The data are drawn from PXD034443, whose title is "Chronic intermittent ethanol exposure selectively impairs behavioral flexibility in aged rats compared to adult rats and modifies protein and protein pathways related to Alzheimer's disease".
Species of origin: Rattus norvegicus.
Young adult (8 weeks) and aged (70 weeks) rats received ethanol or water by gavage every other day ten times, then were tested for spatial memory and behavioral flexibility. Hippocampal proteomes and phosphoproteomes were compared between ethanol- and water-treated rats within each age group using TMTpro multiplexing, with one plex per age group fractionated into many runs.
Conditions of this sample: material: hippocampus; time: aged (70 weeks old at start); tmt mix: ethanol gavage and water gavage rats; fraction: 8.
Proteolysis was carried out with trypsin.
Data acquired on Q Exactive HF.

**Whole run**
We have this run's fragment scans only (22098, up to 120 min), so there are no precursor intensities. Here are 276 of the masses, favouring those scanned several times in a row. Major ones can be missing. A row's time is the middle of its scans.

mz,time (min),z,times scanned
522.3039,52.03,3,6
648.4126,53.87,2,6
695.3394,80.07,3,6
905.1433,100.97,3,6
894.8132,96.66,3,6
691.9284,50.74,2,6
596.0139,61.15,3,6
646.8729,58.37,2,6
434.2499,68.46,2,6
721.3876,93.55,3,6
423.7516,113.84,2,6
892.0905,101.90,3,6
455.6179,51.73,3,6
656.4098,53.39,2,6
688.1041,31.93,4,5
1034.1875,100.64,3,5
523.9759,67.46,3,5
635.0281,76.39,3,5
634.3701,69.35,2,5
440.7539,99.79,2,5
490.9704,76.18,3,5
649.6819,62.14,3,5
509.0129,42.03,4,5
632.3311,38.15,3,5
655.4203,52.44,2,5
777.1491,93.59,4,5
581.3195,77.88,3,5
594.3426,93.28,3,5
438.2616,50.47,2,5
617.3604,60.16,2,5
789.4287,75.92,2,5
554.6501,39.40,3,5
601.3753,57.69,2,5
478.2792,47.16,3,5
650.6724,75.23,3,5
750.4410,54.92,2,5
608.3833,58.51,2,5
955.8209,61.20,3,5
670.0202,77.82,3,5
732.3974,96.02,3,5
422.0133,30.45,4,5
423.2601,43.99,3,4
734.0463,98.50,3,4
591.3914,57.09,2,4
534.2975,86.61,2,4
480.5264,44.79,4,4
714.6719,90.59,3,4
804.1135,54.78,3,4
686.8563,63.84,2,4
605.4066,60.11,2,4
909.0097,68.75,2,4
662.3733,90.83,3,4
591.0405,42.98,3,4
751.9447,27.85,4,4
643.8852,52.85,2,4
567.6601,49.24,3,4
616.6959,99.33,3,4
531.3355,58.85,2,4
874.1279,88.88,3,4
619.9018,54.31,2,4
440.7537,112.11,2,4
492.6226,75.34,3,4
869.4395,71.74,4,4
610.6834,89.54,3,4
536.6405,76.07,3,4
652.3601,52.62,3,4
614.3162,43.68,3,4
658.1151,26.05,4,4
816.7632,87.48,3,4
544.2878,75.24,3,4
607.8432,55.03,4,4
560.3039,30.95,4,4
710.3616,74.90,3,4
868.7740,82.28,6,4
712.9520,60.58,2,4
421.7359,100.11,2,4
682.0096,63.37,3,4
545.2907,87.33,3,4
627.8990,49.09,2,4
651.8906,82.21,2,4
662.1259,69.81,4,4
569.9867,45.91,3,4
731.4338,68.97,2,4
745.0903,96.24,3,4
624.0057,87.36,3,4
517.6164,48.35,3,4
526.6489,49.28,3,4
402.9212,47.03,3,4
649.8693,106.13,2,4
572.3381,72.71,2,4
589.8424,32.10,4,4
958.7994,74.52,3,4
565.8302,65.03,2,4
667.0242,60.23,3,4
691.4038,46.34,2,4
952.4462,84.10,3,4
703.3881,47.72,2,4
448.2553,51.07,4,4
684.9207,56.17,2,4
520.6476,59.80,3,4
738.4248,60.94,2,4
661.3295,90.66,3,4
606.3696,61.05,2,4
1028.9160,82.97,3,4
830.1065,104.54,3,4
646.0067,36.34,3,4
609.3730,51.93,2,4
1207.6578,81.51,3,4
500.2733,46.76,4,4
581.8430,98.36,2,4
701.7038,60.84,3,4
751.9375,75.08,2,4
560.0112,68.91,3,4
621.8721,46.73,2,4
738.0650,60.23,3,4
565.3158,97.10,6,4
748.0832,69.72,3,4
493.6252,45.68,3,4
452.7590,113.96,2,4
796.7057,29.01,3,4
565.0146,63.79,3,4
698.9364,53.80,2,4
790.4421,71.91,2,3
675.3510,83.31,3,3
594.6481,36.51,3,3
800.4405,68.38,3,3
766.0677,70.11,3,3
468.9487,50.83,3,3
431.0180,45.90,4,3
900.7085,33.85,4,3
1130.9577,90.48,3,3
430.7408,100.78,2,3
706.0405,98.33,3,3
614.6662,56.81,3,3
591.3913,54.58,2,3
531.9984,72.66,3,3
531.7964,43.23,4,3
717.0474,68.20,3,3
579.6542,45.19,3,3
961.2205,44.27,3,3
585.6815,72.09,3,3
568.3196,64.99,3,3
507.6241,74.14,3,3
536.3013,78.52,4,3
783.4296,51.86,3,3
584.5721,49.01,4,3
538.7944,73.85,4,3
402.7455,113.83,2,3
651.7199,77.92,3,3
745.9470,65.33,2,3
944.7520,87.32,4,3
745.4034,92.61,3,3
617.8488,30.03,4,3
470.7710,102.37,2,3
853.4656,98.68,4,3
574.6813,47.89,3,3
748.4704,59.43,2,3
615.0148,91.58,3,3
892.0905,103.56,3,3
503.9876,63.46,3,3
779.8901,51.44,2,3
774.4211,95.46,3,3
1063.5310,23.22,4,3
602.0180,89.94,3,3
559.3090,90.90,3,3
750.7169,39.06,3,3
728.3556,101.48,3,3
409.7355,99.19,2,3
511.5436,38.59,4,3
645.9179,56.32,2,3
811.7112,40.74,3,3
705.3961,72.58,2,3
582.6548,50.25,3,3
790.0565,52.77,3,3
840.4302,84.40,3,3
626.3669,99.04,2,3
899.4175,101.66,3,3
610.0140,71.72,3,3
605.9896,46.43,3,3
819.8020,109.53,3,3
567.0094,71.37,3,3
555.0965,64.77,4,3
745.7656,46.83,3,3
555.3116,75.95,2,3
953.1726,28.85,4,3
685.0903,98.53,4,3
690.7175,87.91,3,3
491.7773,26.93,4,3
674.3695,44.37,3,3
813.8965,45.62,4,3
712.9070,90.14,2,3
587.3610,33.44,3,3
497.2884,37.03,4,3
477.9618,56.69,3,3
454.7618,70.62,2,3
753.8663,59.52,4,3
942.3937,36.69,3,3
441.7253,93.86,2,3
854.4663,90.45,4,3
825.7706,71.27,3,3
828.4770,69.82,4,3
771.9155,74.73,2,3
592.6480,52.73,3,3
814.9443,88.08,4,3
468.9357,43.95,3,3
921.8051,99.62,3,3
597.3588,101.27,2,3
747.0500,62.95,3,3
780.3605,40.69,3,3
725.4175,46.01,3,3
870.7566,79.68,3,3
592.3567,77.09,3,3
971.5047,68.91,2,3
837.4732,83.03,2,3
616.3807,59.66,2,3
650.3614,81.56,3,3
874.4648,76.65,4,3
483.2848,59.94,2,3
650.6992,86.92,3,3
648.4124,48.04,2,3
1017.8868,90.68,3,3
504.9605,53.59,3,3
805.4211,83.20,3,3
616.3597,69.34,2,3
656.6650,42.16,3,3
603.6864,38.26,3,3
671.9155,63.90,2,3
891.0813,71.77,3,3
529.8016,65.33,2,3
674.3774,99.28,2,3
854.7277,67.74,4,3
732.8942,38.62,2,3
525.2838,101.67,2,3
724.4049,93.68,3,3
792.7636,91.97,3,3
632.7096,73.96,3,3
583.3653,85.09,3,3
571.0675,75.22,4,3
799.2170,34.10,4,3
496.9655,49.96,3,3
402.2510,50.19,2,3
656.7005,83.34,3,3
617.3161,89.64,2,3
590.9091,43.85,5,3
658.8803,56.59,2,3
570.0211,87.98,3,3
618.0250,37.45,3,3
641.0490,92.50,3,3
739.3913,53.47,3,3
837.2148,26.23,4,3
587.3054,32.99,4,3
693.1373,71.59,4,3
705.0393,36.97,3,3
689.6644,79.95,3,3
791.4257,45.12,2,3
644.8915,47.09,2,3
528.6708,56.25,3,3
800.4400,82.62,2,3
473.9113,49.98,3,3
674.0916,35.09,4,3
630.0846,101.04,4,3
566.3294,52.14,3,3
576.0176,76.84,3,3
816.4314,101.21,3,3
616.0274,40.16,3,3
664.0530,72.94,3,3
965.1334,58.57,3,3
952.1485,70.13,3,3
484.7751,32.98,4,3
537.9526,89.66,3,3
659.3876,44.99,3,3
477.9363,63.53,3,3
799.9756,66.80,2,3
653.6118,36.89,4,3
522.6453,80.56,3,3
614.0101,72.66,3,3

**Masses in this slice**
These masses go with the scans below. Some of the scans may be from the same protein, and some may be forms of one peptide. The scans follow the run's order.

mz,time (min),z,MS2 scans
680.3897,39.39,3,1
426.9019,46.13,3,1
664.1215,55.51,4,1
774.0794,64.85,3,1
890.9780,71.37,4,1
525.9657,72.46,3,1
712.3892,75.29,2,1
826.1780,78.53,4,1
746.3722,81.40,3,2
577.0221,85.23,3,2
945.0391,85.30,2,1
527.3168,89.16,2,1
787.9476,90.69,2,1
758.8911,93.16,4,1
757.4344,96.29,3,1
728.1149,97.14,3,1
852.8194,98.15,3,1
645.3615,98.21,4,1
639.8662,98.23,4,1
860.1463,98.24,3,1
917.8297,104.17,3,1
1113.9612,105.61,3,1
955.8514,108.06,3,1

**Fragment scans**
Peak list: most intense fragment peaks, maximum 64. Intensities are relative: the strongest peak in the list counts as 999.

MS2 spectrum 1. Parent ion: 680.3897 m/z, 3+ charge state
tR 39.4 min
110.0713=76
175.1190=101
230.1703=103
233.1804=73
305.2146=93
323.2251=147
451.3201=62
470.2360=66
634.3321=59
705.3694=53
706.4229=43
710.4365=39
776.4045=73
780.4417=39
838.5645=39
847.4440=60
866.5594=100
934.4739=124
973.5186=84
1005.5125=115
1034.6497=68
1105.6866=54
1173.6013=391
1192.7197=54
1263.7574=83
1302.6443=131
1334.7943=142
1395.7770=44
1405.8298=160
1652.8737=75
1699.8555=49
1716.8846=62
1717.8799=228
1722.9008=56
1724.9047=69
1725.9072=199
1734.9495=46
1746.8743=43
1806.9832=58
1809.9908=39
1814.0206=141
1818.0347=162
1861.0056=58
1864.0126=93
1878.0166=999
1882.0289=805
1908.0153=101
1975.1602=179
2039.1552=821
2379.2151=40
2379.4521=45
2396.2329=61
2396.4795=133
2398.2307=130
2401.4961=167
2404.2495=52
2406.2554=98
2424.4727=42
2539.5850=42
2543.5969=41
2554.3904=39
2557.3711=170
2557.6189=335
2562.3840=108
Potential peptides:
#1 [+304.2071]-K[+304.2071]EPAASAAAFPSQR (99%)
Peaks accounted for: 175.1190 [y1], 305.2146 [tag ion], 470.2360 [y4-NH3], 634.3321 [y5], 705.3694 [y6], 776.4045 [y7], 838.5645 [a2], 847.4440 [y8], 866.5594 [b2], 934.4739 [y9], 1005.5125 [y10], 1034.6497 [b4], 1105.6866 [b5], 1173.6013 [y12], 1192.7197 [b6], 1263.7574 [b7], 1302.6443 [y13], 1334.7943 [b8], 1405.8298 [b9], 2039.1552 [prec]

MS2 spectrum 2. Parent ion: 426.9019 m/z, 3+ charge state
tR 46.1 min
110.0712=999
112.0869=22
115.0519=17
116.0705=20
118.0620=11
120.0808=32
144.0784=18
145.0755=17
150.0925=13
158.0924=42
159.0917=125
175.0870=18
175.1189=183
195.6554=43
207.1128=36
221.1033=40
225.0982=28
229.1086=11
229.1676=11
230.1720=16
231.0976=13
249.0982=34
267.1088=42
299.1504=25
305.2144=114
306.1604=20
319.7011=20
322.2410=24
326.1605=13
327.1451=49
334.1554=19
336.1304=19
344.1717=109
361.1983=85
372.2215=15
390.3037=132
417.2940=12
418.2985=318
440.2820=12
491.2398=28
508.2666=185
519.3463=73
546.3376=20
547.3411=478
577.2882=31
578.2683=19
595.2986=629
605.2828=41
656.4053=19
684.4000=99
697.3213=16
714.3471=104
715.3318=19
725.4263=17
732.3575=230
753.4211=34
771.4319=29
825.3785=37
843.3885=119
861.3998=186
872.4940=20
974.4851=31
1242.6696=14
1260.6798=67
Potential peptides:
#1 [+304.2071]-IEHSFWR (99%)
Peaks accounted for: 110.0712 [Imm-H], 112.0869 [Imm-R-NH3], 120.0808 [Imm-F], 158.0924 [y1-NH3], 159.0917 [Imm-W], 175.1189 [y1], 225.0982 [internal HS], 249.0982 [internal EH-H2O], 267.1088 [internal EH], 305.2144 [tag ion], 306.1604 [internal FW-CO], 334.1554 [internal FW], 344.1717 [y2-NH3], 361.1983 [y2], 390.3037 [a1], 418.2985 [b1], 491.2398 [y3-NH3], 508.2666 [y3], 519.3463 [a2], 547.3411 [b2], 577.2882 [y4-H2O], 578.2683 [y4-NH3], 595.2986 [y4], 656.4053 [a3], 684.4000 [b3], 714.3471 [y5-H2O], 715.3318 [y5-NH3], 732.3575 [y5], 753.4211 [b4-H2O], 771.4319 [b4], 843.3885 [y6-H2O], 861.3998 [y6]

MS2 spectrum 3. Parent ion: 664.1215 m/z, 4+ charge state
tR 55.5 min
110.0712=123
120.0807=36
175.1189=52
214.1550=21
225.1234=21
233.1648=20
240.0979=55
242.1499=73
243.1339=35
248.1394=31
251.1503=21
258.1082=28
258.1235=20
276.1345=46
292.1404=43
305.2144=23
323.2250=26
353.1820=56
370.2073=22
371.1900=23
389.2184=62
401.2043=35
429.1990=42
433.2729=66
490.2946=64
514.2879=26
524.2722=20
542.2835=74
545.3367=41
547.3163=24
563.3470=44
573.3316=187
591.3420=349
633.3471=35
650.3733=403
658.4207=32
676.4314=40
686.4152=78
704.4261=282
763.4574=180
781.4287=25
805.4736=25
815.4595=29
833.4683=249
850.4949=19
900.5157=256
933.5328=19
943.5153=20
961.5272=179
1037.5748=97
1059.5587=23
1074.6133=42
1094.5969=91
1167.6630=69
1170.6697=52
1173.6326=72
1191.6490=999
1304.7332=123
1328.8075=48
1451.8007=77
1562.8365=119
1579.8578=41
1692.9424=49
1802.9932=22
Potential peptides:
#1 [+304.2071]-QGTLEQLQFIPGHHLPQHLR (99%)
Peaks accounted for: 110.0712 [Imm-H], 120.0807 [Imm-F], 175.1189 [y1], 214.1550 [internal QL-CO], 225.1234 [internal LE-H2O], 240.0979 [internal EQ-H2O], 242.1499 [internal QL], 243.1339 [internal LE], 248.1394 [internal QF-CO], 251.1503 [internal HL], 258.1082 [internal EQ], 276.1345 [internal QF], 292.1404 [internal PGH], 305.2144 [tag ion], 353.1820 [internal LEQ-H2O], 370.2073 [internal QLQ], 371.1900 [internal LEQ], 389.2184 [internal LQF], 401.2043 [internal GTLE], 429.1990 [internal PGHH], 433.2729 [b1], 490.2946 [b2], 542.2835 [internal PGHHL], 563.3470 [a3], 573.3316 [b3-H2O], 591.3420 [b3], 633.3471 [y5-NH3], 650.3733 [y5], 676.4314 [a4], 686.4152 [b4-H2O], 704.4261 [b4], 763.4574 [y6], 805.4736 [a5], 815.4595 [b5-H2O], 833.4683 [b5], 900.5157 [y7], 933.5328 [a6], 943.5153 [b6-H2O], 961.5272 [b6], 1037.5748 [y8], 1074.6133 [b7], 1094.5969 [y9], 1191.6490 [y10], 1304.7332 [y11], 1451.8007 [y12], 1562.8365 [y13-NH3], 1579.8578 [y13], 1692.9424 [y14]

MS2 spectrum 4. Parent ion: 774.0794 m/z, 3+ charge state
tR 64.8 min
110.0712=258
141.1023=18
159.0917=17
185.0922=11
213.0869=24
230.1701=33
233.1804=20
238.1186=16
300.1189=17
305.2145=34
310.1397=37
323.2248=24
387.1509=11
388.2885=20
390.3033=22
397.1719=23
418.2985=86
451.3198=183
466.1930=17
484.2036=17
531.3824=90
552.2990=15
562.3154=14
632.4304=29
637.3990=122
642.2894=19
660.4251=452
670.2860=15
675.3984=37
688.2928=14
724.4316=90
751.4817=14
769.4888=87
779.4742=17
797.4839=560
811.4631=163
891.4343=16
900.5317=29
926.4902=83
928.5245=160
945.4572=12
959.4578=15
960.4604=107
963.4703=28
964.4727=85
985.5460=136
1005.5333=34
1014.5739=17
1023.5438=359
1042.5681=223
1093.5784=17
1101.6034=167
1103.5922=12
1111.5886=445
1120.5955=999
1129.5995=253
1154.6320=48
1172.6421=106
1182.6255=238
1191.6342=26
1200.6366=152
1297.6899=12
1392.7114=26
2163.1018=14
Potential peptides:
#1 [+304.2071]-LLEHMGGSAPPDSSWK[+304.2071] (99%)
Peaks accounted for: 110.0712 [Imm-H], 159.0917 [Imm-W], 185.0922 [internal PD-CO], 213.0869 [internal PD], 300.1189 [internal PDS], 305.2145 [tag ion], 310.1397 [internal PPD], 387.1509 [internal PDSS], 390.3033 [a1], 397.1719 [internal PPDS], 418.2985 [b1], 451.3198 [y1], 484.2036 [internal PPDSS], 531.3824 [b2], 632.4304 [a3], 637.3990 [y2], 660.4251 [b3], 670.2860 [internal PPDSSW], 724.4316 [y3], 769.4888 [a4], 779.4742 [b4-H2O], 797.4839 [b4], 811.4631 [y4], 900.5317 [a5], 926.4902 [y5], 928.5245 [b5], 985.5460 [b6], 1005.5333 [y6-H2O], 1014.5739 [a7], 1023.5438 [y6], 1042.5681 [b7], 1101.6034 [a8], 1111.5886 [b8-H2O], 1120.5955 [y7], 1129.5995 [b8], 1172.6421 [a9], 1182.6255 [b9-H2O], 1191.6342 [y8], 1200.6366 [b9], 1297.6899 [b10], 1392.7114 [y11]

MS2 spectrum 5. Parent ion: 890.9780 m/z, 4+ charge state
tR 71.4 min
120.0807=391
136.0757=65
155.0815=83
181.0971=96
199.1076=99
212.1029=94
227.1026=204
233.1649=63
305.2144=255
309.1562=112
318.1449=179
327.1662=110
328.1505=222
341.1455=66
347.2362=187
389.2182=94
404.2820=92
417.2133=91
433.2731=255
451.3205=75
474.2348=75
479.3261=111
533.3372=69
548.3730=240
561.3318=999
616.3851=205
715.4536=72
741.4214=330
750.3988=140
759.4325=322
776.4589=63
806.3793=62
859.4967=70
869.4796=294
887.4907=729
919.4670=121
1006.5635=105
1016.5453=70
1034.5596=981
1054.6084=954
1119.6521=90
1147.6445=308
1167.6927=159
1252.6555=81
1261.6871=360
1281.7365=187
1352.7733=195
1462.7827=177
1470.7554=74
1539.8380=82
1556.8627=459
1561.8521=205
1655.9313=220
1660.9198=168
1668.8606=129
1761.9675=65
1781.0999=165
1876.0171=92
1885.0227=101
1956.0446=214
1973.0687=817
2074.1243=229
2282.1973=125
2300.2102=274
Potential peptides: unidentified

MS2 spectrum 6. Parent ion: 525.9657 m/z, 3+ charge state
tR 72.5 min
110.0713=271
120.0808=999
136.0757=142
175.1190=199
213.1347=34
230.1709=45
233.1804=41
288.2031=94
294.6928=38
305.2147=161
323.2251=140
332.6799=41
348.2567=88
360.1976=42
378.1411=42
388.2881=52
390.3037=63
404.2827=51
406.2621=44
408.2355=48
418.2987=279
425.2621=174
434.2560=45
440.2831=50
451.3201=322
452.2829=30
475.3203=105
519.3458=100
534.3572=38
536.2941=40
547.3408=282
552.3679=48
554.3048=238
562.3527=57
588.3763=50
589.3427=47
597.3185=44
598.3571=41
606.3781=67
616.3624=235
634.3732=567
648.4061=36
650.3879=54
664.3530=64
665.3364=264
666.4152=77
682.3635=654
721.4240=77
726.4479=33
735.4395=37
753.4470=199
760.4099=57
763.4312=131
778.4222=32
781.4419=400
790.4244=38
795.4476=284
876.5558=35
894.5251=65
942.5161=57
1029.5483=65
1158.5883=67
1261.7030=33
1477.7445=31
Potential peptides:
#1 [+304.2071]-LESFIQEHLR (99%)
Peaks accounted for: 110.0713 [Imm-H], 120.0808 [Imm-F], 175.1190 [y1], 213.1347 [y3++], 288.2031 [y2], 305.2147 [tag ion], 332.6799 [y5-H2O++], 390.3037 [a1], 408.2355 [y3-NH3], 418.2987 [b1], 425.2621 [y3], 519.3458 [a2], 536.2941 [y4-H2O], 547.3408 [b2], 554.3048 [y4], 606.3781 [a3], 616.3624 [b3-H2O], 634.3732 [b3], 664.3530 [y5-H2O], 665.3364 [y5-NH3], 682.3635 [y5], 753.4470 [a4], 763.4312 [b4-H2O], 778.4222 [y6-NH3], 781.4419 [b4], 795.4476 [y6], 894.5251 [b5], 942.5161 [y7], 1029.5483 [y8], 1158.5883 [y9]

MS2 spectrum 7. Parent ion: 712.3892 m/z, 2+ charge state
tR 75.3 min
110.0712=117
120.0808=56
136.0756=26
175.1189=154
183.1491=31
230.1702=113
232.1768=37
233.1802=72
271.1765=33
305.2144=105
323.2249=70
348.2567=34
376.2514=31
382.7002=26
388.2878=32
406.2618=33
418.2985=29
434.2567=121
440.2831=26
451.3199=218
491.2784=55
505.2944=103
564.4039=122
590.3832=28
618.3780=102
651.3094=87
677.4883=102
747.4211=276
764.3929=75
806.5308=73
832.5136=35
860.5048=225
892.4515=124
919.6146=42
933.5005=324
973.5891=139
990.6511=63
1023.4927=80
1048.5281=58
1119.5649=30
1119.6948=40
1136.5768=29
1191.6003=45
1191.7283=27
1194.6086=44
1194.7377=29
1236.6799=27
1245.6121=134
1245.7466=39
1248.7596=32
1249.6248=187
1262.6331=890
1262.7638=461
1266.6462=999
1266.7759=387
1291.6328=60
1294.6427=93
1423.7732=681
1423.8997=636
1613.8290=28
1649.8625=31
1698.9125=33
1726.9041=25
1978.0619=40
Potential peptides:
#1 [+304.2071]-ADC[+57.0215]LQMILR (90%)
Peaks accounted for: 175.1189 [y1], 271.1765 [y2-NH3], 305.2144 [tag ion], 348.2567 [a1], 376.2514 [b1], 491.2784 [b2], 651.3094 [b3], 764.3929 [b4], 892.4515 [b5], 933.5005 [y7], 1023.4927 [b6], 1048.5281 [y8], 1136.5768 [b7], 1423.7732 [prec]

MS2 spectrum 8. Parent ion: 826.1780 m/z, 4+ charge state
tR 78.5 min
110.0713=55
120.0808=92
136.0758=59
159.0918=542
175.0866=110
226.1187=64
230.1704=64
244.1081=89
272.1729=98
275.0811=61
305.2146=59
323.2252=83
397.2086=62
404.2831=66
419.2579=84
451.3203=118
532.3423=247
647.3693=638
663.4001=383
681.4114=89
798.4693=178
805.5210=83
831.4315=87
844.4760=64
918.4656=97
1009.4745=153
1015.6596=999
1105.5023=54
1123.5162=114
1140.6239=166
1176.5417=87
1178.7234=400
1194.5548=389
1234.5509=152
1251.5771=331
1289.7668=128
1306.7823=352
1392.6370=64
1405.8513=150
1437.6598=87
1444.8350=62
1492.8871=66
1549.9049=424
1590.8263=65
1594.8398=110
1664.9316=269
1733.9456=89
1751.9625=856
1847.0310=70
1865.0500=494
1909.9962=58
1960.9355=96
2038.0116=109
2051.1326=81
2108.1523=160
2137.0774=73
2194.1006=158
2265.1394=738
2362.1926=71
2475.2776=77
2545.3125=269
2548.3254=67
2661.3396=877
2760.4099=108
Potential peptides:
#1 [+304.2071]-GGLDW[+15.9949]C[+57.0215]NAGWLSDGSVQYPITK[+304.2071]PR (90%)
Peaks accounted for: 136.0758 [Imm-Y], 159.0918 [Imm-W], 244.1081 [internal GW], 272.1729 [y2], 275.0811 [internal C[+57.0215]N], 305.2146 [tag ion], 419.2579 [b2], 532.3423 [b3], 647.3693 [b4], 805.5210 [y4], 831.4315 [b5-H2O], 1009.4745 [b6], 1015.6596 [y6], 1105.5023 [b7-H2O], 1123.5162 [b7], 1176.5417 [b8-H2O], 1178.7234 [y7], 1194.5548 [b8], 1234.5509 [b9-NH3], 1251.5771 [b9], 1289.7668 [y8-NH3], 1306.7823 [y8], 1405.8513 [y9], 1437.6598 [b10], 1492.8871 [y10], 1549.9049 [y11], 1664.9316 [y12], 1733.9456 [y13-H2O], 1751.9625 [y13], 1847.0310 [y14-H2O], 1865.0500 [y14], 2051.1326 [y15], 2108.1523 [y16]

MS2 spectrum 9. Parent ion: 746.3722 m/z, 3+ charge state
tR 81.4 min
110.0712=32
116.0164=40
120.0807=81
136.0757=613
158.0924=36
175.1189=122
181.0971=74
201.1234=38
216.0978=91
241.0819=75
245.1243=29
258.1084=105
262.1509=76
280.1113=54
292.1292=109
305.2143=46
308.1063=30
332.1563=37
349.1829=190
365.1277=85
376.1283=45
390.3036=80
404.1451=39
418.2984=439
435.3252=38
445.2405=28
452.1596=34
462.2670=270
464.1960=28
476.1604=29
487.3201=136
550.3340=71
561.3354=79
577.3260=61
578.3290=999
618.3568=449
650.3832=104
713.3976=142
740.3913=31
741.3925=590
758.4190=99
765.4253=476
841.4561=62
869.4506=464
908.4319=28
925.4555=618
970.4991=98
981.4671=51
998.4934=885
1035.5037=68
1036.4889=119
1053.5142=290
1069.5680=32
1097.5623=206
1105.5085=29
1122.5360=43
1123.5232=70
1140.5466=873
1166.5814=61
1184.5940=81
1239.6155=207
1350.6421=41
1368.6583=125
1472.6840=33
Potential peptides:
#1 [+304.2071]-IC[+57.0215]YQEVSQC[+57.0215]FGVLSSR (99%)
Peaks accounted for: 120.0807 [Imm-F], 136.0757 [Imm-Y], 158.0924 [y1-NH3], 175.1189 [y1], 201.1234 [internal LS], 216.0978 [internal SQ], 245.1243 [y2-NH3], 258.1084 [internal QE], 262.1509 [y2], 280.1113 [internal C[+57.0215]F-CO], 292.1292 [internal YQ], 305.2143 [tag ion], 308.1063 [internal C[+57.0215]F], 332.1563 [y3-NH3], 349.1829 [y3], 365.1277 [internal C[+57.0215]FG], 376.1283 [internal SQC[+57.0215]], 390.3036 [a1], 418.2984 [b1], 445.2405 [y4-NH3], 452.1596 [internal C[+57.0215]YQ], 462.2670 [y4], 464.1960 [internal C[+57.0215]FGV], 550.3340 [a2], 561.3354 [y5], 578.3290 [b2], 618.3568 [y6], 713.3976 [a3], 741.3925 [b3], 765.4253 [y7], 841.4561 [a4], 869.4506 [b4], 908.4319 [y8-NH3], 925.4555 [y8], 970.4991 [a5], 981.4671 [b5-NH3], 998.4934 [b5], 1035.5037 [y9-H2O], 1036.4889 [y9-NH3], 1053.5142 [y9], 1069.5680 [a6], 1097.5623 [b6], 1122.5360 [y10-H2O], 1123.5232 [y10-NH3], 1140.5466 [y10], 1166.5814 [b7-H2O], 1184.5940 [b7], 1239.6155 [y11], 1350.6421 [y12-H2O], 1368.6583 [y12], 1472.6840 [b9]

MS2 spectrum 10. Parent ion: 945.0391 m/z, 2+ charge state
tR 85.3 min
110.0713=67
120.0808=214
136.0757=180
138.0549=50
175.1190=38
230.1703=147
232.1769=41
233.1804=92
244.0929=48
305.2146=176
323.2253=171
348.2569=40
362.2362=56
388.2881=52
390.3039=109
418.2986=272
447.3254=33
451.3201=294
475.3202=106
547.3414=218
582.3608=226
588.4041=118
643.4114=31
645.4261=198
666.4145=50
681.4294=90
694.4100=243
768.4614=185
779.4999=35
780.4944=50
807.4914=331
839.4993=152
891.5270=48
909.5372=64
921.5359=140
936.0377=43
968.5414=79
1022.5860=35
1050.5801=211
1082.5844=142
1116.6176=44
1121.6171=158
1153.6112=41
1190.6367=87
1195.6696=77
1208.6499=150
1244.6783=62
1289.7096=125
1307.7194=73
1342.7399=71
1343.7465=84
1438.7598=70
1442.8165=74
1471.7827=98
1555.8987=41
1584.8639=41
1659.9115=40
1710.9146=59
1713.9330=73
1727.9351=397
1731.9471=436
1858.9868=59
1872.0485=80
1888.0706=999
Potential peptides:
#1 [+304.2071]-IEFLNEASVMK[+304.2071] (99%)
Peaks accounted for: 120.0808 [Imm-F], 244.0929 [internal NE], 305.2146 [tag ion], 390.3039 [a1], 418.2986 [b1], 451.3201 [y1], 547.3414 [b2], 582.3608 [y2], 666.4145 [a3], 681.4294 [y3], 694.4100 [b3], 768.4614 [y4], 779.4999 [a4], 807.4914 [b4], 839.4993 [y5], 921.5359 [b5], 936.0377 [prec-H2O++], 968.5414 [y6], 1022.5860 [a6], 1050.5801 [b6], 1082.5844 [y7], 1121.6171 [b7], 1190.6367 [b8-H2O], 1195.6696 [y8], 1208.6499 [b8], 1289.7096 [b9-H2O], 1307.7194 [b9], 1342.7399 [y9], 1343.7465 [y9 isotope], 1438.7598 [b10], 1471.7827 [y10]

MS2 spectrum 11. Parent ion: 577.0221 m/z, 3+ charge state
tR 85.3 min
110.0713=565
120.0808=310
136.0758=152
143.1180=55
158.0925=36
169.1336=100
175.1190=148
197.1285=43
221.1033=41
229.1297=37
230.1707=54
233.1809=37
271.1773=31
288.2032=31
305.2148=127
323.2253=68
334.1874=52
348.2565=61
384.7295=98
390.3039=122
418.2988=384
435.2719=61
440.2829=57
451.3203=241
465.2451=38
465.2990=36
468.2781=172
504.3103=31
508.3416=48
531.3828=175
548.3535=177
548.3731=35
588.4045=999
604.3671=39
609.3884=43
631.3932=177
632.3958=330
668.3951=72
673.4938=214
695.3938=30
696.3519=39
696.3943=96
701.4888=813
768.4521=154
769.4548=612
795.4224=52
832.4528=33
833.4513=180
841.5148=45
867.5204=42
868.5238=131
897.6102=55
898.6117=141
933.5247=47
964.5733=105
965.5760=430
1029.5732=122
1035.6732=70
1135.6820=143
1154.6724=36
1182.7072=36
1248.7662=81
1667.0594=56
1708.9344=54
Potential peptides:
#1 [+304.2071]-LIGLPVHM[+15.9949]LFLR (99%)
Peaks accounted for: 110.0713 [Imm-H], 120.0808 [Imm-F], 158.0925 [y1-NH3], 169.1336 [internal PV-CO], 175.1190 [y1], 197.1285 [internal PV], 271.1773 [y2-NH3], 288.2032 [y2], 305.2148 [tag ion], 334.1874 [internal PVH], 390.3039 [a1], 418.2988 [b1], 435.2719 [y3], 531.3828 [b2], 548.3535 [y4], 588.4045 [b3], 631.3932 [y5-CH4SO], 673.4938 [a4], 695.3938 [y5], 701.4888 [b4], 768.4521 [y6-CH4SO], 832.4528 [y6], 867.5204 [y7-CH4SO], 897.6102 [b6], 964.5733 [y8-CH4SO]

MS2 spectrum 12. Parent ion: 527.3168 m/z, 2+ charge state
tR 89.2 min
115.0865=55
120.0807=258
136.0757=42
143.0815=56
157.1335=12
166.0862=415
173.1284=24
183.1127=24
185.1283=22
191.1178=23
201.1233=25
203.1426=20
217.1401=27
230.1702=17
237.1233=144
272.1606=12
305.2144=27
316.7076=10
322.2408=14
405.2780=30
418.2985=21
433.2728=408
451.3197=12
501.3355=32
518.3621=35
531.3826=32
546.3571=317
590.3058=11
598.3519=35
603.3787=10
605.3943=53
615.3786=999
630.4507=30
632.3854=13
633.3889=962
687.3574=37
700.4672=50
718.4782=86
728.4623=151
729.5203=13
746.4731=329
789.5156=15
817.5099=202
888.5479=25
Potential peptides:
#1 [+304.2071]-QISIAAF (50%)
#2 [+304.2071]-QLSLAAF (50%)
Fragments explained for the leading candidate: 115.0865 [internal AA-CO], 120.0807 [Imm-F], 143.0815 [internal AA], 157.1335 [internal IA-CO], 166.0862 [y1], 173.1284 [internal IS-CO], 183.1127 [internal IS-H2O], 185.1283 [internal IA], 201.1233 [internal IS], 237.1233 [y2], 272.1606 [internal SIA], 305.2144 [tag ion], 405.2780 [a1], 433.2728 [b1], 518.3621 [a2], 546.3571 [b2], 605.3943 [a3], 615.3786 [b3-H2O], 633.3889 [b3], 718.4782 [a4], 728.4623 [b4-H2O], 746.4731 [b4], 789.5156 [a5], 817.5099 [b5], 888.5479 [b6]

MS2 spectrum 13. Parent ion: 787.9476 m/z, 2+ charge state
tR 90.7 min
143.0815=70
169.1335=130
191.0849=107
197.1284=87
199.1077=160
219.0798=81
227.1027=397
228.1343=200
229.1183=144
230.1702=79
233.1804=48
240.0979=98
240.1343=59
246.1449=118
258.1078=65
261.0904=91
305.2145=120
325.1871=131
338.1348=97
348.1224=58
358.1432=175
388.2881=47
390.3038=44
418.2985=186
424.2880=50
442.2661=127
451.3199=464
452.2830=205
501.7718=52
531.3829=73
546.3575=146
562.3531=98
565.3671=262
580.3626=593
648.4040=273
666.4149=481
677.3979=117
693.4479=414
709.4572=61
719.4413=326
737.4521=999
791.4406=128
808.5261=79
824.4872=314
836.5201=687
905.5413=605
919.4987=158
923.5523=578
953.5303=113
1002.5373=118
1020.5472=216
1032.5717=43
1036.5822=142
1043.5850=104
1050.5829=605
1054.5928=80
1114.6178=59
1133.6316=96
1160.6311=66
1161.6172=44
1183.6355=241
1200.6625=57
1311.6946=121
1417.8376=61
Potential peptides:
#1 [+304.2071]-LQMNQTLPVQV (90%)
Peaks accounted for: 228.1343 [y2-H2O], 229.1183 [y2-NH3], 246.1449 [y2], 305.2145 [tag ion], 390.3038 [a1], 418.2985 [b1], 442.2661 [y4], 546.3575 [b2], 677.3979 [b3], 791.4406 [b4], 919.4987 [b5], 1002.5373 [b6-H2O], 1020.5472 [b6], 1133.6316 [b7]
Likely interfering peptide: [+304.2071]-FLTAVSMEQPEMLEK[+304.2071]/3 at m/z 787.76, with 451.3199 [y1], 565.3671 [b2], 580.3626 [y2], 666.4149 [b3], 693.4479 [y3], 737.4521 [b4], 824.4872 [y4], 836.5201 [b5], 923.5523 [b6], 953.5303 [y5], 1050.5829 [y6], 1054.5928 [b7], 1183.6355 [b8], 1311.6946 [b9]

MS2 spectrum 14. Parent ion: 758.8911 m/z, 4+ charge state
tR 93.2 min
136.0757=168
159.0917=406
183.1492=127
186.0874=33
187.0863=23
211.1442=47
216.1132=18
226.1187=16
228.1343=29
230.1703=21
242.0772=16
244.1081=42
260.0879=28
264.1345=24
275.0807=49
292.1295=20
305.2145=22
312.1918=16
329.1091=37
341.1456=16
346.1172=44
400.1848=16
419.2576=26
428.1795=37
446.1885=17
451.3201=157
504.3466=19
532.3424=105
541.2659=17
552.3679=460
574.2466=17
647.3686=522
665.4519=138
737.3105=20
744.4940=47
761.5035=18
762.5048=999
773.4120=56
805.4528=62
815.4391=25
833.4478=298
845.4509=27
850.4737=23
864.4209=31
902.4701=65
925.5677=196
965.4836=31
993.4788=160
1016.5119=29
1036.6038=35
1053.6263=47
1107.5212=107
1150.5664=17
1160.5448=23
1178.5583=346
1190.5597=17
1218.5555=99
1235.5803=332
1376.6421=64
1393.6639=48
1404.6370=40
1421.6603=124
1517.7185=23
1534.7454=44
Relative to scan 8, the neutral mass is about 269.15 Da lighter. Shared peaks include that scan's b2, b3 and b4.
Potential peptides:
#1 [+304.2071]-GGLDWC[+57.0215]NAGWLSDGSVQYPITK[+304.2071] (99%)
Peaks accounted for: 136.0757 [Imm-Y], 159.0917 [Imm-W], 183.1492 [internal PI-CO], 186.0874 [internal NA], 211.1442 [internal PI], 216.1132 [internal GW-CO], 228.1343 [internal VQ], 242.0772 [internal SDG-H2O], 244.1081 [internal GW], 260.0879 [internal SDG], 264.1345 [internal QY-CO], 275.0807 [internal C[+57.0215]N], 292.1295 [internal QY], 305.2145 [tag ion], 312.1918 [internal PIT], 346.1172 [internal C[+57.0215]NA], 419.2576 [b2], 451.3201 [y1], 504.3466 [a3], 532.3424 [b3], 552.3679 [y2], 647.3686 [b4], 665.4519 [y3], 744.4940 [y4-H2O], 762.5048 [y4], 805.4528 [a5], 815.4391 [b5-H2O], 833.4478 [b5], 925.5677 [y5], 965.4836 [a6], 993.4788 [b6], 1036.6038 [y6-NH3], 1053.6263 [y6], 1107.5212 [b7], 1150.5664 [a8], 1160.5448 [b8-H2O], 1178.5583 [b8], 1218.5555 [b9-NH3], 1235.5803 [b9], 1393.6639 [a10], 1404.6370 [b10-NH3], 1421.6603 [b10], 1517.7185 [b11-NH3], 1534.7454 [b11]

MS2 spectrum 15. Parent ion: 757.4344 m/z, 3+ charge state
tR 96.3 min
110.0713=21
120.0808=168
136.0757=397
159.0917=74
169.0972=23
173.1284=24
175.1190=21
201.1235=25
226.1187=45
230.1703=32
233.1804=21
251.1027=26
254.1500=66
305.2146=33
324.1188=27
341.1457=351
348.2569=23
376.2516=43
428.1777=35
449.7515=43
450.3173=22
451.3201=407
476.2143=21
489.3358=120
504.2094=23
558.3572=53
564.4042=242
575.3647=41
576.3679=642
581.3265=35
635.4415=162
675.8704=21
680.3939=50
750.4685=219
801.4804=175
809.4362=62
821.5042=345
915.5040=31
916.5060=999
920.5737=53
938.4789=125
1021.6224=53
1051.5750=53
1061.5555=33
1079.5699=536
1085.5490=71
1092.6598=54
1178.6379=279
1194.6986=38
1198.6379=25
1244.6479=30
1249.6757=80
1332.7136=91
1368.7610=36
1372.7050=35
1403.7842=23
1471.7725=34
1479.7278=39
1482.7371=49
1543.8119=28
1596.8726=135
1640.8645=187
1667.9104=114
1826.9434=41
Potential peptides:
#1 [+304.2071]-ALSPQDYVATVADALK[+304.2071] (99%)
Peaks accounted for: 136.0757 [Imm-Y], 173.1284 [internal LS-CO], 201.1235 [internal LS], 226.1187 [internal PQ], 305.2146 [tag ion], 341.1457 [internal PQD], 348.2569 [a1], 376.2516 [b1], 428.1777 [internal SPQD], 451.3201 [y1], 489.3358 [b2], 504.2094 [internal PQDY], 558.3572 [b3-H2O], 564.4042 [y2], 576.3679 [b3], 635.4415 [y3], 750.4685 [y4], 801.4804 [b5], 821.5042 [y5], 916.5060 [b6], 920.5737 [y6], 1021.6224 [y7], 1051.5750 [a7], 1061.5555 [b7-H2O], 1079.5699 [b7], 1092.6598 [y8], 1178.6379 [b8], 1249.6757 [b9], 1332.7136 [b10-H2O]

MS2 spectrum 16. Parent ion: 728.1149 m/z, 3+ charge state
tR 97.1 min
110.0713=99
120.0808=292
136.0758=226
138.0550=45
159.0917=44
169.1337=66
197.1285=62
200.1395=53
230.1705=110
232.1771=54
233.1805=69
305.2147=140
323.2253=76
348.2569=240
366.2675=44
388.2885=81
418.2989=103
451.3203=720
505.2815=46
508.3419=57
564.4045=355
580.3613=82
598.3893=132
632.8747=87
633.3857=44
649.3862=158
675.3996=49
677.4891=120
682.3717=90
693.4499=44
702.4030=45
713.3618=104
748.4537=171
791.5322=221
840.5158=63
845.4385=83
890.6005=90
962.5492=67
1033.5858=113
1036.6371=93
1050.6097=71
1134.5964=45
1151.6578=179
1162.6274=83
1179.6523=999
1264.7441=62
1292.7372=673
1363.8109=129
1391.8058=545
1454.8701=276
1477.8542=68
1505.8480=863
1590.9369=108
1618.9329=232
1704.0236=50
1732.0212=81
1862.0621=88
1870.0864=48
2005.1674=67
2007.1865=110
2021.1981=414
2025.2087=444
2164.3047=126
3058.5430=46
Potential peptides:
#1 [+304.2071]-MRPTFLEIVNLLK[+304.2071] (99%)
Peaks accounted for: 120.0808 [Imm-F], 305.2147 [tag ion], 451.3203 [y1], 564.4045 [y2], 677.4891 [y3], 791.5322 [y4], 890.6005 [y5], 1033.5858 [b6-NH3], 1050.6097 [b6], 1151.6578 [a7], 1162.6274 [b7-NH3], 1179.6523 [b7], 1264.7441 [a8], 1292.7372 [b8], 1363.8109 [a9], 1391.8058 [b9], 1477.8542 [a10], 1505.8480 [b10], 1590.9369 [a11], 1618.9329 [b11], 1732.0212 [b12]
Likely interfering peptide: [+304.2071]-SSAVVVDAIPVFLEK[+304.2071]/3 at m/z 728.10, with 580.3613 [y2], 649.3862 [b4], 693.4499 [y3], 748.4537 [b5], 840.5158 [y4], 962.5492 [b7], 1036.6371 [y6], 1704.0236 [y13]

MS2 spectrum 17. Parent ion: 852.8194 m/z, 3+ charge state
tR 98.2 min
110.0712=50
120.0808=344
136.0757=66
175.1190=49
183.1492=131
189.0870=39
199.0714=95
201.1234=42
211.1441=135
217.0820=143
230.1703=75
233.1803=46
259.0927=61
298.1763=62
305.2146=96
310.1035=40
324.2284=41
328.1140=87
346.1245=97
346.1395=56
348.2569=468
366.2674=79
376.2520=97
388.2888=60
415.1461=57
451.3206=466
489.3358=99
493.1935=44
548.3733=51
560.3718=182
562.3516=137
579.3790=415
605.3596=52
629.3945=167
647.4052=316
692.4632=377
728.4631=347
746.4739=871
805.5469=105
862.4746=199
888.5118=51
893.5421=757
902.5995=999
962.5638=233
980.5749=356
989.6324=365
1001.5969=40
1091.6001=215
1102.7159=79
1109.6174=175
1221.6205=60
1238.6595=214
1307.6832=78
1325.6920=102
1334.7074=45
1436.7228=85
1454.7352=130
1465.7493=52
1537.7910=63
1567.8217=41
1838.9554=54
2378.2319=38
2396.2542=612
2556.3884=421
Potential peptides:
#1 [+304.2071]-ALASVFSEESELSPLLQK[+304.2071] (99%)
Peaks accounted for: 120.0808 [Imm-F], 183.1492 [internal PL-CO], 189.0870 [internal SE-CO], 199.0714 [internal SE-H2O], 201.1234 [internal LS], 211.1441 [internal PL], 217.0820 [internal SE], 259.0927 [internal EE], 298.1763 [internal LSP], 305.2146 [tag ion], 324.2284 [internal PLL], 328.1140 [internal SEE-H2O], 346.1245 [internal SEE], 348.2569 [a1], 376.2520 [b1], 451.3206 [y1], 489.3358 [b2], 493.1935 [internal FSEE], 560.3718 [b3], 562.3516 [y2-NH3], 579.3790 [y2], 629.3945 [b4-H2O], 647.4052 [b4], 692.4632 [y3], 728.4631 [b5-H2O], 746.4739 [b5], 805.5469 [y4], 893.5421 [b6], 902.5995 [y5], 962.5638 [b7-H2O], 980.5749 [b7], 989.6324 [y6], 1091.6001 [b8-H2O], 1102.7159 [y7], 1109.6174 [b8], 1238.6595 [b9], 1307.6832 [b10-H2O], 1325.6920 [b10], 1436.7228 [b11-H2O], 1454.7352 [b11], 1567.8217 [b12]

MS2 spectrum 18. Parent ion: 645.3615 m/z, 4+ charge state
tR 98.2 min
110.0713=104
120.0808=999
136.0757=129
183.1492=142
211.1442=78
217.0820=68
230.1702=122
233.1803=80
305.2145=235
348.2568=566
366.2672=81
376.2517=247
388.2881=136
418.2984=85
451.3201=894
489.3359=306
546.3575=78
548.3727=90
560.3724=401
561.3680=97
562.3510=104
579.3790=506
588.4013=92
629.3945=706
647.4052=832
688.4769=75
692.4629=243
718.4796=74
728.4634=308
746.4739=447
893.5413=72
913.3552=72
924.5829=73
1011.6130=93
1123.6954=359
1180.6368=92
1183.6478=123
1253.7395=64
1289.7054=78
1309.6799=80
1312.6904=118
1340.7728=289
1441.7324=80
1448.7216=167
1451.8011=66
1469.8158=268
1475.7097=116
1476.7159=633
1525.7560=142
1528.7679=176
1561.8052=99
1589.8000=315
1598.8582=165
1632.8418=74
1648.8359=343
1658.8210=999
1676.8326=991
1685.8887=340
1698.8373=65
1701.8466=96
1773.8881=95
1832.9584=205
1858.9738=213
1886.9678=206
Compared with scan 17, the neutral mass is about 21.98 Da heavier. Recurring here: that scan's b2, b3, b4, b5, b6, y1, y2 and y3. Shifted by that mass: that scan's b11 to 1476.7159, b12 to 1589.8000.
Potential peptides:
#1 [+304.2071]-ALASVFSEESELSPLLQK[+304.2071] with a sodium ion in place of a proton (+21.982 Da) (unlocalised) (90%)
Peaks accounted for: 120.0808 [Imm-F], 183.1492 [internal PL-CO], 211.1442 [internal PL], 217.0820 [internal SE], 305.2145 [tag ion], 348.2568 [a1], 376.2517 [b1], 451.3201 [y1], 489.3359 [b2], 560.3724 [b3], 561.3680 [y2-H2O], 562.3510 [y2-NH3], 579.3790 [y2], 629.3945 [b4-H2O], 647.4052 [b4], 692.4629 [y3], 718.4796 [a5], 728.4634 [b5-H2O], 746.4739 [b5], 893.5413 [b6], 1253.7395 [y8], 1340.7728 [y9], 1448.7216 [a11], 1451.8011 [y10-H2O], 1469.8158 [y10], 1476.7159 [b11], 1561.8052 [a12], 1589.8000 [b12], 1598.8582 [y11], 1648.8359 [a13], 1658.8210 [b13-H2O], 1676.8326 [b13], 1685.8887 [y12], 1773.8881 [b14], 1832.9584 [y13], 1858.9738 [a15], 1886.9678 [b15]

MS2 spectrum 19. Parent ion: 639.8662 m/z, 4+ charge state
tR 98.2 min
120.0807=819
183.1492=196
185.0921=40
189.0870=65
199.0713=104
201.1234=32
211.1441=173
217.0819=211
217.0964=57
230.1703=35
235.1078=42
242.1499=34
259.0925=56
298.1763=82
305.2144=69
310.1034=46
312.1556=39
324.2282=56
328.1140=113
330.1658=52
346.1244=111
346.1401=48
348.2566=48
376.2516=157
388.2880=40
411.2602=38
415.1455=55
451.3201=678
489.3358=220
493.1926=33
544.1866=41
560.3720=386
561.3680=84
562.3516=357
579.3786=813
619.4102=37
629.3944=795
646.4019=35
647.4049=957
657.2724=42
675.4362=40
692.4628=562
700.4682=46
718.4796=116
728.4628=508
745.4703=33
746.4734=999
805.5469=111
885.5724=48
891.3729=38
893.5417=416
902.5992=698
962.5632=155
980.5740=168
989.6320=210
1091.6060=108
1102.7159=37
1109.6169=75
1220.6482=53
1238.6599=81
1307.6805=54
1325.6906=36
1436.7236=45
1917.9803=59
The same neutral mass as scan 17, at another charge and at about the same time. Shared peaks include that scan's b10, y1, y2, y3, y4, y5, y6 and y7.
Potential peptides:
#1 [+304.2071]-ALASVFSEESELSPLLQK[+304.2071] (99%)
Peaks accounted for: 120.0807 [Imm-F], 183.1492 [internal PL-CO], 185.0921 [internal SP], 189.0870 [internal SE-CO], 199.0713 [internal SE-H2O], 201.1234 [internal LS], 211.1441 [internal PL], 217.0819 [internal SE], 217.0964 [internal FS-H2O], 235.1078 [internal FS], 242.1499 [internal LQ], 259.0925 [internal EE], 298.1763 [internal LSP], 305.2144 [tag ion], 312.1556 [internal SEL-H2O], 324.2282 [internal PLL], 328.1140 [internal SEE-H2O], 330.1658 [internal SEL], 346.1244 [internal SEE], 348.2566 [a1], 376.2516 [b1], 411.2602 [internal LSPL], 451.3201 [y1], 489.3358 [b2], 493.1926 [internal FSEE], 560.3720 [b3], 561.3680 [y2-H2O], 562.3516 [y2-NH3], 579.3786 [y2], 619.4102 [a4], 629.3944 [b4-H2O], 647.4049 [b4], 675.4362 [y3-NH3], 692.4628 [y3], 718.4796 [a5], 728.4628 [b5-H2O], 746.4734 [b5], 805.5469 [y4], 885.5724 [y5-NH3], 893.5417 [b6], 902.5992 [y5], 962.5632 [b7-H2O], 980.5740 [b7], 989.6320 [y6], 1091.6060 [b8-H2O], 1102.7159 [y7], 1109.6169 [b8], 1220.6482 [b9-H2O], 1238.6599 [b9], 1307.6805 [b10-H2O], 1325.6906 [b10], 1436.7236 [b11-H2O]

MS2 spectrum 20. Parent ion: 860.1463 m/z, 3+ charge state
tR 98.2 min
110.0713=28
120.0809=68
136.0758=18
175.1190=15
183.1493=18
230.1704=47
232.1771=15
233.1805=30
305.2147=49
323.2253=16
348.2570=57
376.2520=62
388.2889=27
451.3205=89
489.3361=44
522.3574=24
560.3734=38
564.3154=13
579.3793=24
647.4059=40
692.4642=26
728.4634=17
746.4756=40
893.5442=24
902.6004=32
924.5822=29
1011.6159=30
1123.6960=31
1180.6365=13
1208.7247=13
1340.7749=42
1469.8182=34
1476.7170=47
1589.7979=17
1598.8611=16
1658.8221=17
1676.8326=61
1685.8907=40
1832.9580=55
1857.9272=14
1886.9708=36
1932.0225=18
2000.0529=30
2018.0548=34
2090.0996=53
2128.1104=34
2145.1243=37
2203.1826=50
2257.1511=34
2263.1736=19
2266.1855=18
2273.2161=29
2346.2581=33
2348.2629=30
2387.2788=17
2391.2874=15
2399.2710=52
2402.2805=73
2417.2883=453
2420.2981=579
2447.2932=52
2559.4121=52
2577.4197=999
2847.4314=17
The same neutral mass as scan 18, at another charge and at about the same time. The peaks in common include scan 18's y1, y2, y3, y9, y10, y11, y12 and y13.
Potential peptides:
#1 [+304.2071]-ALASVFSEESELSPLLQK[+304.2071] with a sodium ion in place of a proton (+21.982 Da) (unlocalised) (90%)
Peaks accounted for: 120.0809 [Imm-F], 305.2147 [tag ion], 348.2570 [a1], 376.2520 [b1], 451.3205 [y1], 489.3361 [b2], 560.3734 [b3], 579.3793 [y2], 647.4059 [b4], 692.4642 [y3], 728.4634 [b5-H2O], 746.4756 [b5], 893.5442 [b6], 902.6004 [y5], 1340.7749 [y9], 1469.8182 [y10], 1476.7170 [b11], 1589.7979 [b12], 1598.8611 [y11], 1658.8221 [b13-H2O], 1676.8326 [b13], 1685.8907 [y12], 1832.9580 [y13], 1886.9708 [b15], 1932.0225 [y14], 2000.0529 [b16], 2090.0996 [y16], 2128.1104 [b17], 2203.1826 [y17]

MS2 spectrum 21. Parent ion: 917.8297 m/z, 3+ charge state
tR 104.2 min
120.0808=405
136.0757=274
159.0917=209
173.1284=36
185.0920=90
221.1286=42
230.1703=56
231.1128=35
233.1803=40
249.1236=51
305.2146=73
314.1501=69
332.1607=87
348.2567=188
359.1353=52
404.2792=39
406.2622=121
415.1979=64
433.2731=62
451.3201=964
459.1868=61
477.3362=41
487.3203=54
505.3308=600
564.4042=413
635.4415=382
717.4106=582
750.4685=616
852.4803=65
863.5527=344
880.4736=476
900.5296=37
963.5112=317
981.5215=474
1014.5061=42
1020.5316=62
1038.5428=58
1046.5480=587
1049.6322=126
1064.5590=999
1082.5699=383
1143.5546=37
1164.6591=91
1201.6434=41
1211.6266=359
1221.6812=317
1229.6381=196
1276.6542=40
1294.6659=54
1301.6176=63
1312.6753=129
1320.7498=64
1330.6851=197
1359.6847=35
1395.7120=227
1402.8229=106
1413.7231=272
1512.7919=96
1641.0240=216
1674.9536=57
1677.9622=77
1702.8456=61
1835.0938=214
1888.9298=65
Potential peptides:
#1 [+304.2071]-TVPDYTTFTTVGDWLDAIK[+304.2071] (99%)
Peaks accounted for: 120.0808 [Imm-F], 136.0757 [Imm-Y], 159.0917 [Imm-W], 221.1286 [internal TF-CO], 231.1128 [internal TF-H2O], 249.1236 [internal TF], 305.2146 [tag ion], 359.1353 [internal GDW], 406.2622 [b1], 415.1979 [internal DWL], 451.3201 [y1], 477.3362 [a2], 487.3203 [b2-H2O], 505.3308 [b2], 564.4042 [y2], 635.4415 [y3], 717.4106 [b4], 750.4685 [y4], 852.4803 [a5], 863.5527 [y5], 880.4736 [b5], 963.5112 [b6-H2O], 981.5215 [b6], 1049.6322 [y6], 1064.5590 [b7-H2O], 1082.5699 [b7], 1164.6591 [y7], 1201.6434 [a8], 1211.6266 [b8-H2O], 1221.6812 [y8], 1229.6381 [b8], 1312.6753 [b9-H2O], 1320.7498 [y9], 1330.6851 [b9], 1413.7231 [b10-H2O], 1512.7919 [b11-H2O], 1702.8456 [b13], 1888.9298 [b14]

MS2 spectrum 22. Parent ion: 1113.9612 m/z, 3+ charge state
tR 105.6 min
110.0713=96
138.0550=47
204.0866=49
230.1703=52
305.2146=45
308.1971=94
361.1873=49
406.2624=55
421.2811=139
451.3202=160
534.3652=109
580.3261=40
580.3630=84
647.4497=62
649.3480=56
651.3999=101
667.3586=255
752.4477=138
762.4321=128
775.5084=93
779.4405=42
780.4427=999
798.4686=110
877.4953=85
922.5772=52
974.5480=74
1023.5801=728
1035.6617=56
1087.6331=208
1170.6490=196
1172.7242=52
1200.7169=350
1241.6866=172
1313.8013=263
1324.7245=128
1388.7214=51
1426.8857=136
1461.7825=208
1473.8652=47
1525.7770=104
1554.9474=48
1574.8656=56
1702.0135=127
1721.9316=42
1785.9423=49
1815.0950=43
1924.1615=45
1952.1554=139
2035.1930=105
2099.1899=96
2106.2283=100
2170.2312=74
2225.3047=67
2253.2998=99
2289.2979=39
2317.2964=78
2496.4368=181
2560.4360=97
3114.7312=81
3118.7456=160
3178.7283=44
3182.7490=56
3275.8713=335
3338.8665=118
Potential peptides:
#1 [+304.2071]-TSSSIPPIILLQFLHM[+15.9949]AFPQFAEK[+304.2071] (99%)
Peaks accounted for: 110.0713 [Imm-H], 305.2146 [tag ion], 308.1971 [internal IPP], 406.2624 [b1], 421.2811 [internal IPPI], 451.3202 [y1], 534.3652 [internal PPIIL], 580.3261 [b3], 580.3630 [y2], 647.4497 [internal PPIILL], 649.3480 [b4-H2O], 651.3999 [y3], 667.3586 [b4], 752.4477 [a5], 762.4321 [b5-H2O], 780.4427 [b5], 798.4686 [y4], 877.4953 [b6], 974.5480 [b7], 1023.5801 [y6], 1087.6331 [b8], 1170.6490 [y7], 1172.7242 [a9], 1200.7169 [b9], 1241.6866 [y8], 1313.8013 [b10], 1324.7245 [y9-CH4SO], 1388.7214 [y9], 1426.8857 [b11], 1461.7825 [y10-CH4SO], 1525.7770 [y10], 1554.9474 [b12], 1574.8656 [y11-CH4SO], 1702.0135 [b13], 1721.9316 [y12-CH4SO], 1785.9423 [y12], 1815.0950 [b14], 1924.1615 [a15], 1952.1554 [b15], 2035.1930 [b16-CH4SO], 2099.1899 [b16], 2106.2283 [b17-CH4SO], 2170.2312 [b17], 2253.2998 [b18-CH4SO], 2289.2979 [a18], 2317.2964 [b18], 2496.4368 [y19-CH4SO], 2560.4360 [y19]

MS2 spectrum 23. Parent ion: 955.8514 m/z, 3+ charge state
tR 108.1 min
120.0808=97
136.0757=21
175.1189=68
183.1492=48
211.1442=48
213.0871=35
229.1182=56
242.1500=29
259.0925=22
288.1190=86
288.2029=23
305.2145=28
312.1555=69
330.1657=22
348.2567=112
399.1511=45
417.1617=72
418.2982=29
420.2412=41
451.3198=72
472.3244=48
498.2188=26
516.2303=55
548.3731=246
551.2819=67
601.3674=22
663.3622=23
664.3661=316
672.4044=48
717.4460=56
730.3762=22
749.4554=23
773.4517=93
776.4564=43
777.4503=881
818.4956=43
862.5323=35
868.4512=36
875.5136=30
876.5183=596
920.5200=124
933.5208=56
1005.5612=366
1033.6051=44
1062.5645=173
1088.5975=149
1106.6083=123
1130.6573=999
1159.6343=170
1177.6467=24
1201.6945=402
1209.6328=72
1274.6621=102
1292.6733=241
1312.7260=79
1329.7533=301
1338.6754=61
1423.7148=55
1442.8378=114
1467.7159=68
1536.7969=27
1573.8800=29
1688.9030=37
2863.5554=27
Potential peptides:
#1 [+304.2071]-DMLIVETADMLQAPLFTAEALLR (99%)
Peaks accounted for: 120.0808 [Imm-F], 175.1189 [y1], 183.1492 [internal PL-CO], 211.1442 [internal PL], 229.1182 [internal VE], 242.1500 [internal LQ], 288.1190 [internal TAD], 288.2029 [y2], 305.2145 [tag ion], 312.1555 [internal VET-H2O], 330.1657 [internal VET], 417.1617 [internal ETAD], 420.2412 [b1], 472.3244 [y4], 551.2819 [b2], 601.3674 [y5], 664.3661 [b3], 672.4044 [y6], 749.4554 [a4], 773.4517 [y7], 777.4503 [b4], 876.5183 [b5], 920.5200 [y8], 1005.5612 [b6], 1033.6051 [y9], 1088.5975 [b7-H2O], 1106.6083 [b7], 1130.6573 [y10], 1159.6343 [b8-H2O], 1177.6467 [b8], 1201.6945 [y11], 1274.6621 [b9-H2O], 1292.6733 [b9], 1312.7260 [y12-NH3], 1329.7533 [y12], 1423.7148 [b10], 1442.8378 [y13], 1536.7969 [b11], 1573.8800 [y14], 1688.9030 [y15]
Likely interfering peptide: [+304.2071]-IEGLTDEFEELEFLSTINVGLTSISNLPK[+304.2071]/4 at m/z 955.02, with 451.3198 [y1], 548.3731 [y2], 717.4460 [b4], 818.4956 [b5], 862.5323 [y5], 933.5208 [b6], 1062.5645 [b7], 1209.6328 [b8], 1338.6754 [b9], 1467.7159 [b10]

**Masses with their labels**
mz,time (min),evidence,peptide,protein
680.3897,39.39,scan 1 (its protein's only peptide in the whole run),[+304.2071]-K[+304.2071]EPAASAAAFPSQR,Zfp281 (rests on one peptide)
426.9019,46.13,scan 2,[+304.2071]-IEHSFWR,Ddb1
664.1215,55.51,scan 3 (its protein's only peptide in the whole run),[+304.2071]-QGTLEQLQFIPGHHLPQHLR,Shisa7 (rests on one peptide)
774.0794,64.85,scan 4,[+304.2071]-LLEHMGGSAPPDSSWK[+304.2071],Folh1
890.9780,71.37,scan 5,unassigned,-
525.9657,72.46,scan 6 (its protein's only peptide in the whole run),[+304.2071]-LESFIQEHLR,Cd151 (rests on one peptide)
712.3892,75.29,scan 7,[+304.2071]-ADC[+57.0215]LQMILR,Ankib1
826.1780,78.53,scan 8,[+304.2071]-GGLDW[+15.9949]C[+57.0215]NAGWLSDGSVQYPITK[+304.2071]PR,Hapln1
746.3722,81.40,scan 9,[+304.2071]-IC[+57.0215]YQEVSQC[+57.0215]FGVLSSR,a variant or close relative of Ddb1
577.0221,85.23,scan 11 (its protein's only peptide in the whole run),[+304.2071]-LIGLPVHM[+15.9949]LFLR,Uncharacterized protein C6orf136 homolog (Q6MG12) (rests on one peptide)
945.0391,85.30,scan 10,[+304.2071]-IEFLNEASVMK[+304.2071],Insr (or a close relative)
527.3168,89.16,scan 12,[+304.2071]-QISIAAF (I or L uncertain),Folh1
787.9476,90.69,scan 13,[+304.2071]-LQMNQTLPVQV,Ephb3
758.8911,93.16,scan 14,[+304.2071]-GGLDWC[+57.0215]NAGWLSDGSVQYPITK[+304.2071],Hapln1
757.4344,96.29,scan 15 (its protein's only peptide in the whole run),[+304.2071]-ALSPQDYVATVADALK[+304.2071],Slc12a9 (rests on one peptide)
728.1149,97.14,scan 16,[+304.2071]-MRPTFLEIVNLLK[+304.2071],Insr
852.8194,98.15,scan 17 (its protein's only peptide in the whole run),[+304.2071]-ALASVFSEESELSPLLQK[+304.2071],Scfd2 (rests on one peptide)
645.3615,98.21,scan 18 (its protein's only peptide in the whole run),[+304.2071]-ALASVFSEESELSPLLQK[+304.2071] + a sodium ion in place of a proton (+21.982 Da) (site open),Scfd2 (rests on one peptide)
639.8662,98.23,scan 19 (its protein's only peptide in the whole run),[+304.2071]-ALASVFSEESELSPLLQK[+304.2071],Scfd2 (rests on one peptide)
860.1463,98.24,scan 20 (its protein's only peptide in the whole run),"[+304.2071]-ALASVFSEESELSPLLQK[+304.2071], carrying a sodium ion in place of a proton (+21.982 Da) at an undetermined site",Scfd2 (rests on one peptide)
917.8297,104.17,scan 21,[+304.2071]-TVPDYTTFTTVGDWLDAIK[+304.2071],Ephb3
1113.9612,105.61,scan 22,[+304.2071]-TSSSIPPIILLQFLHM[+15.9949]AFPQFAEK[+304.2071],Usp14
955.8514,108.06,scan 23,[+304.2071]-DMLIVETADMLQAPLFTAEALLR,Ankib1

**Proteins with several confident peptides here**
- Scans 2 and 9: 2 peptides of DNA damage-binding protein 1 (Ddb1, Q9ESW0) or of its close relatives.
- Scans 4 and 12: 2 peptides of Glutamate carboxypeptidase 2 (Folh1, P70627). These scans cover residues 307-322 and 733-739 of its 752 residues.
- Scans 7 and 23: 2 peptides of Ankyrin repeat and IBR domain-containing protein 1 (Ankib1, D4A731). These scans cover residues 115-123 and 239-261 of its 1091 residues.
- Scans 8 and 14: 2 peptides of Hyaluronan and proteoglycan link protein 1 (Hapln1, P03994). These scans cover residues 200-223 of its 354 residues.
- Scans 10 and 16: 2 peptides of Insulin receptor (Insr, P15127). These scans cover residues 1070-1080 and 1280-1292 of its 1383 residues. 1 of the peptides could also come from a close relative.
- Scans 13 and 21: 2 peptides of Ephrin type-B receptor 3 (Ephb3, D3ZH39). These scans cover residues 954-972 and 1022-1032 of its 1032 residues.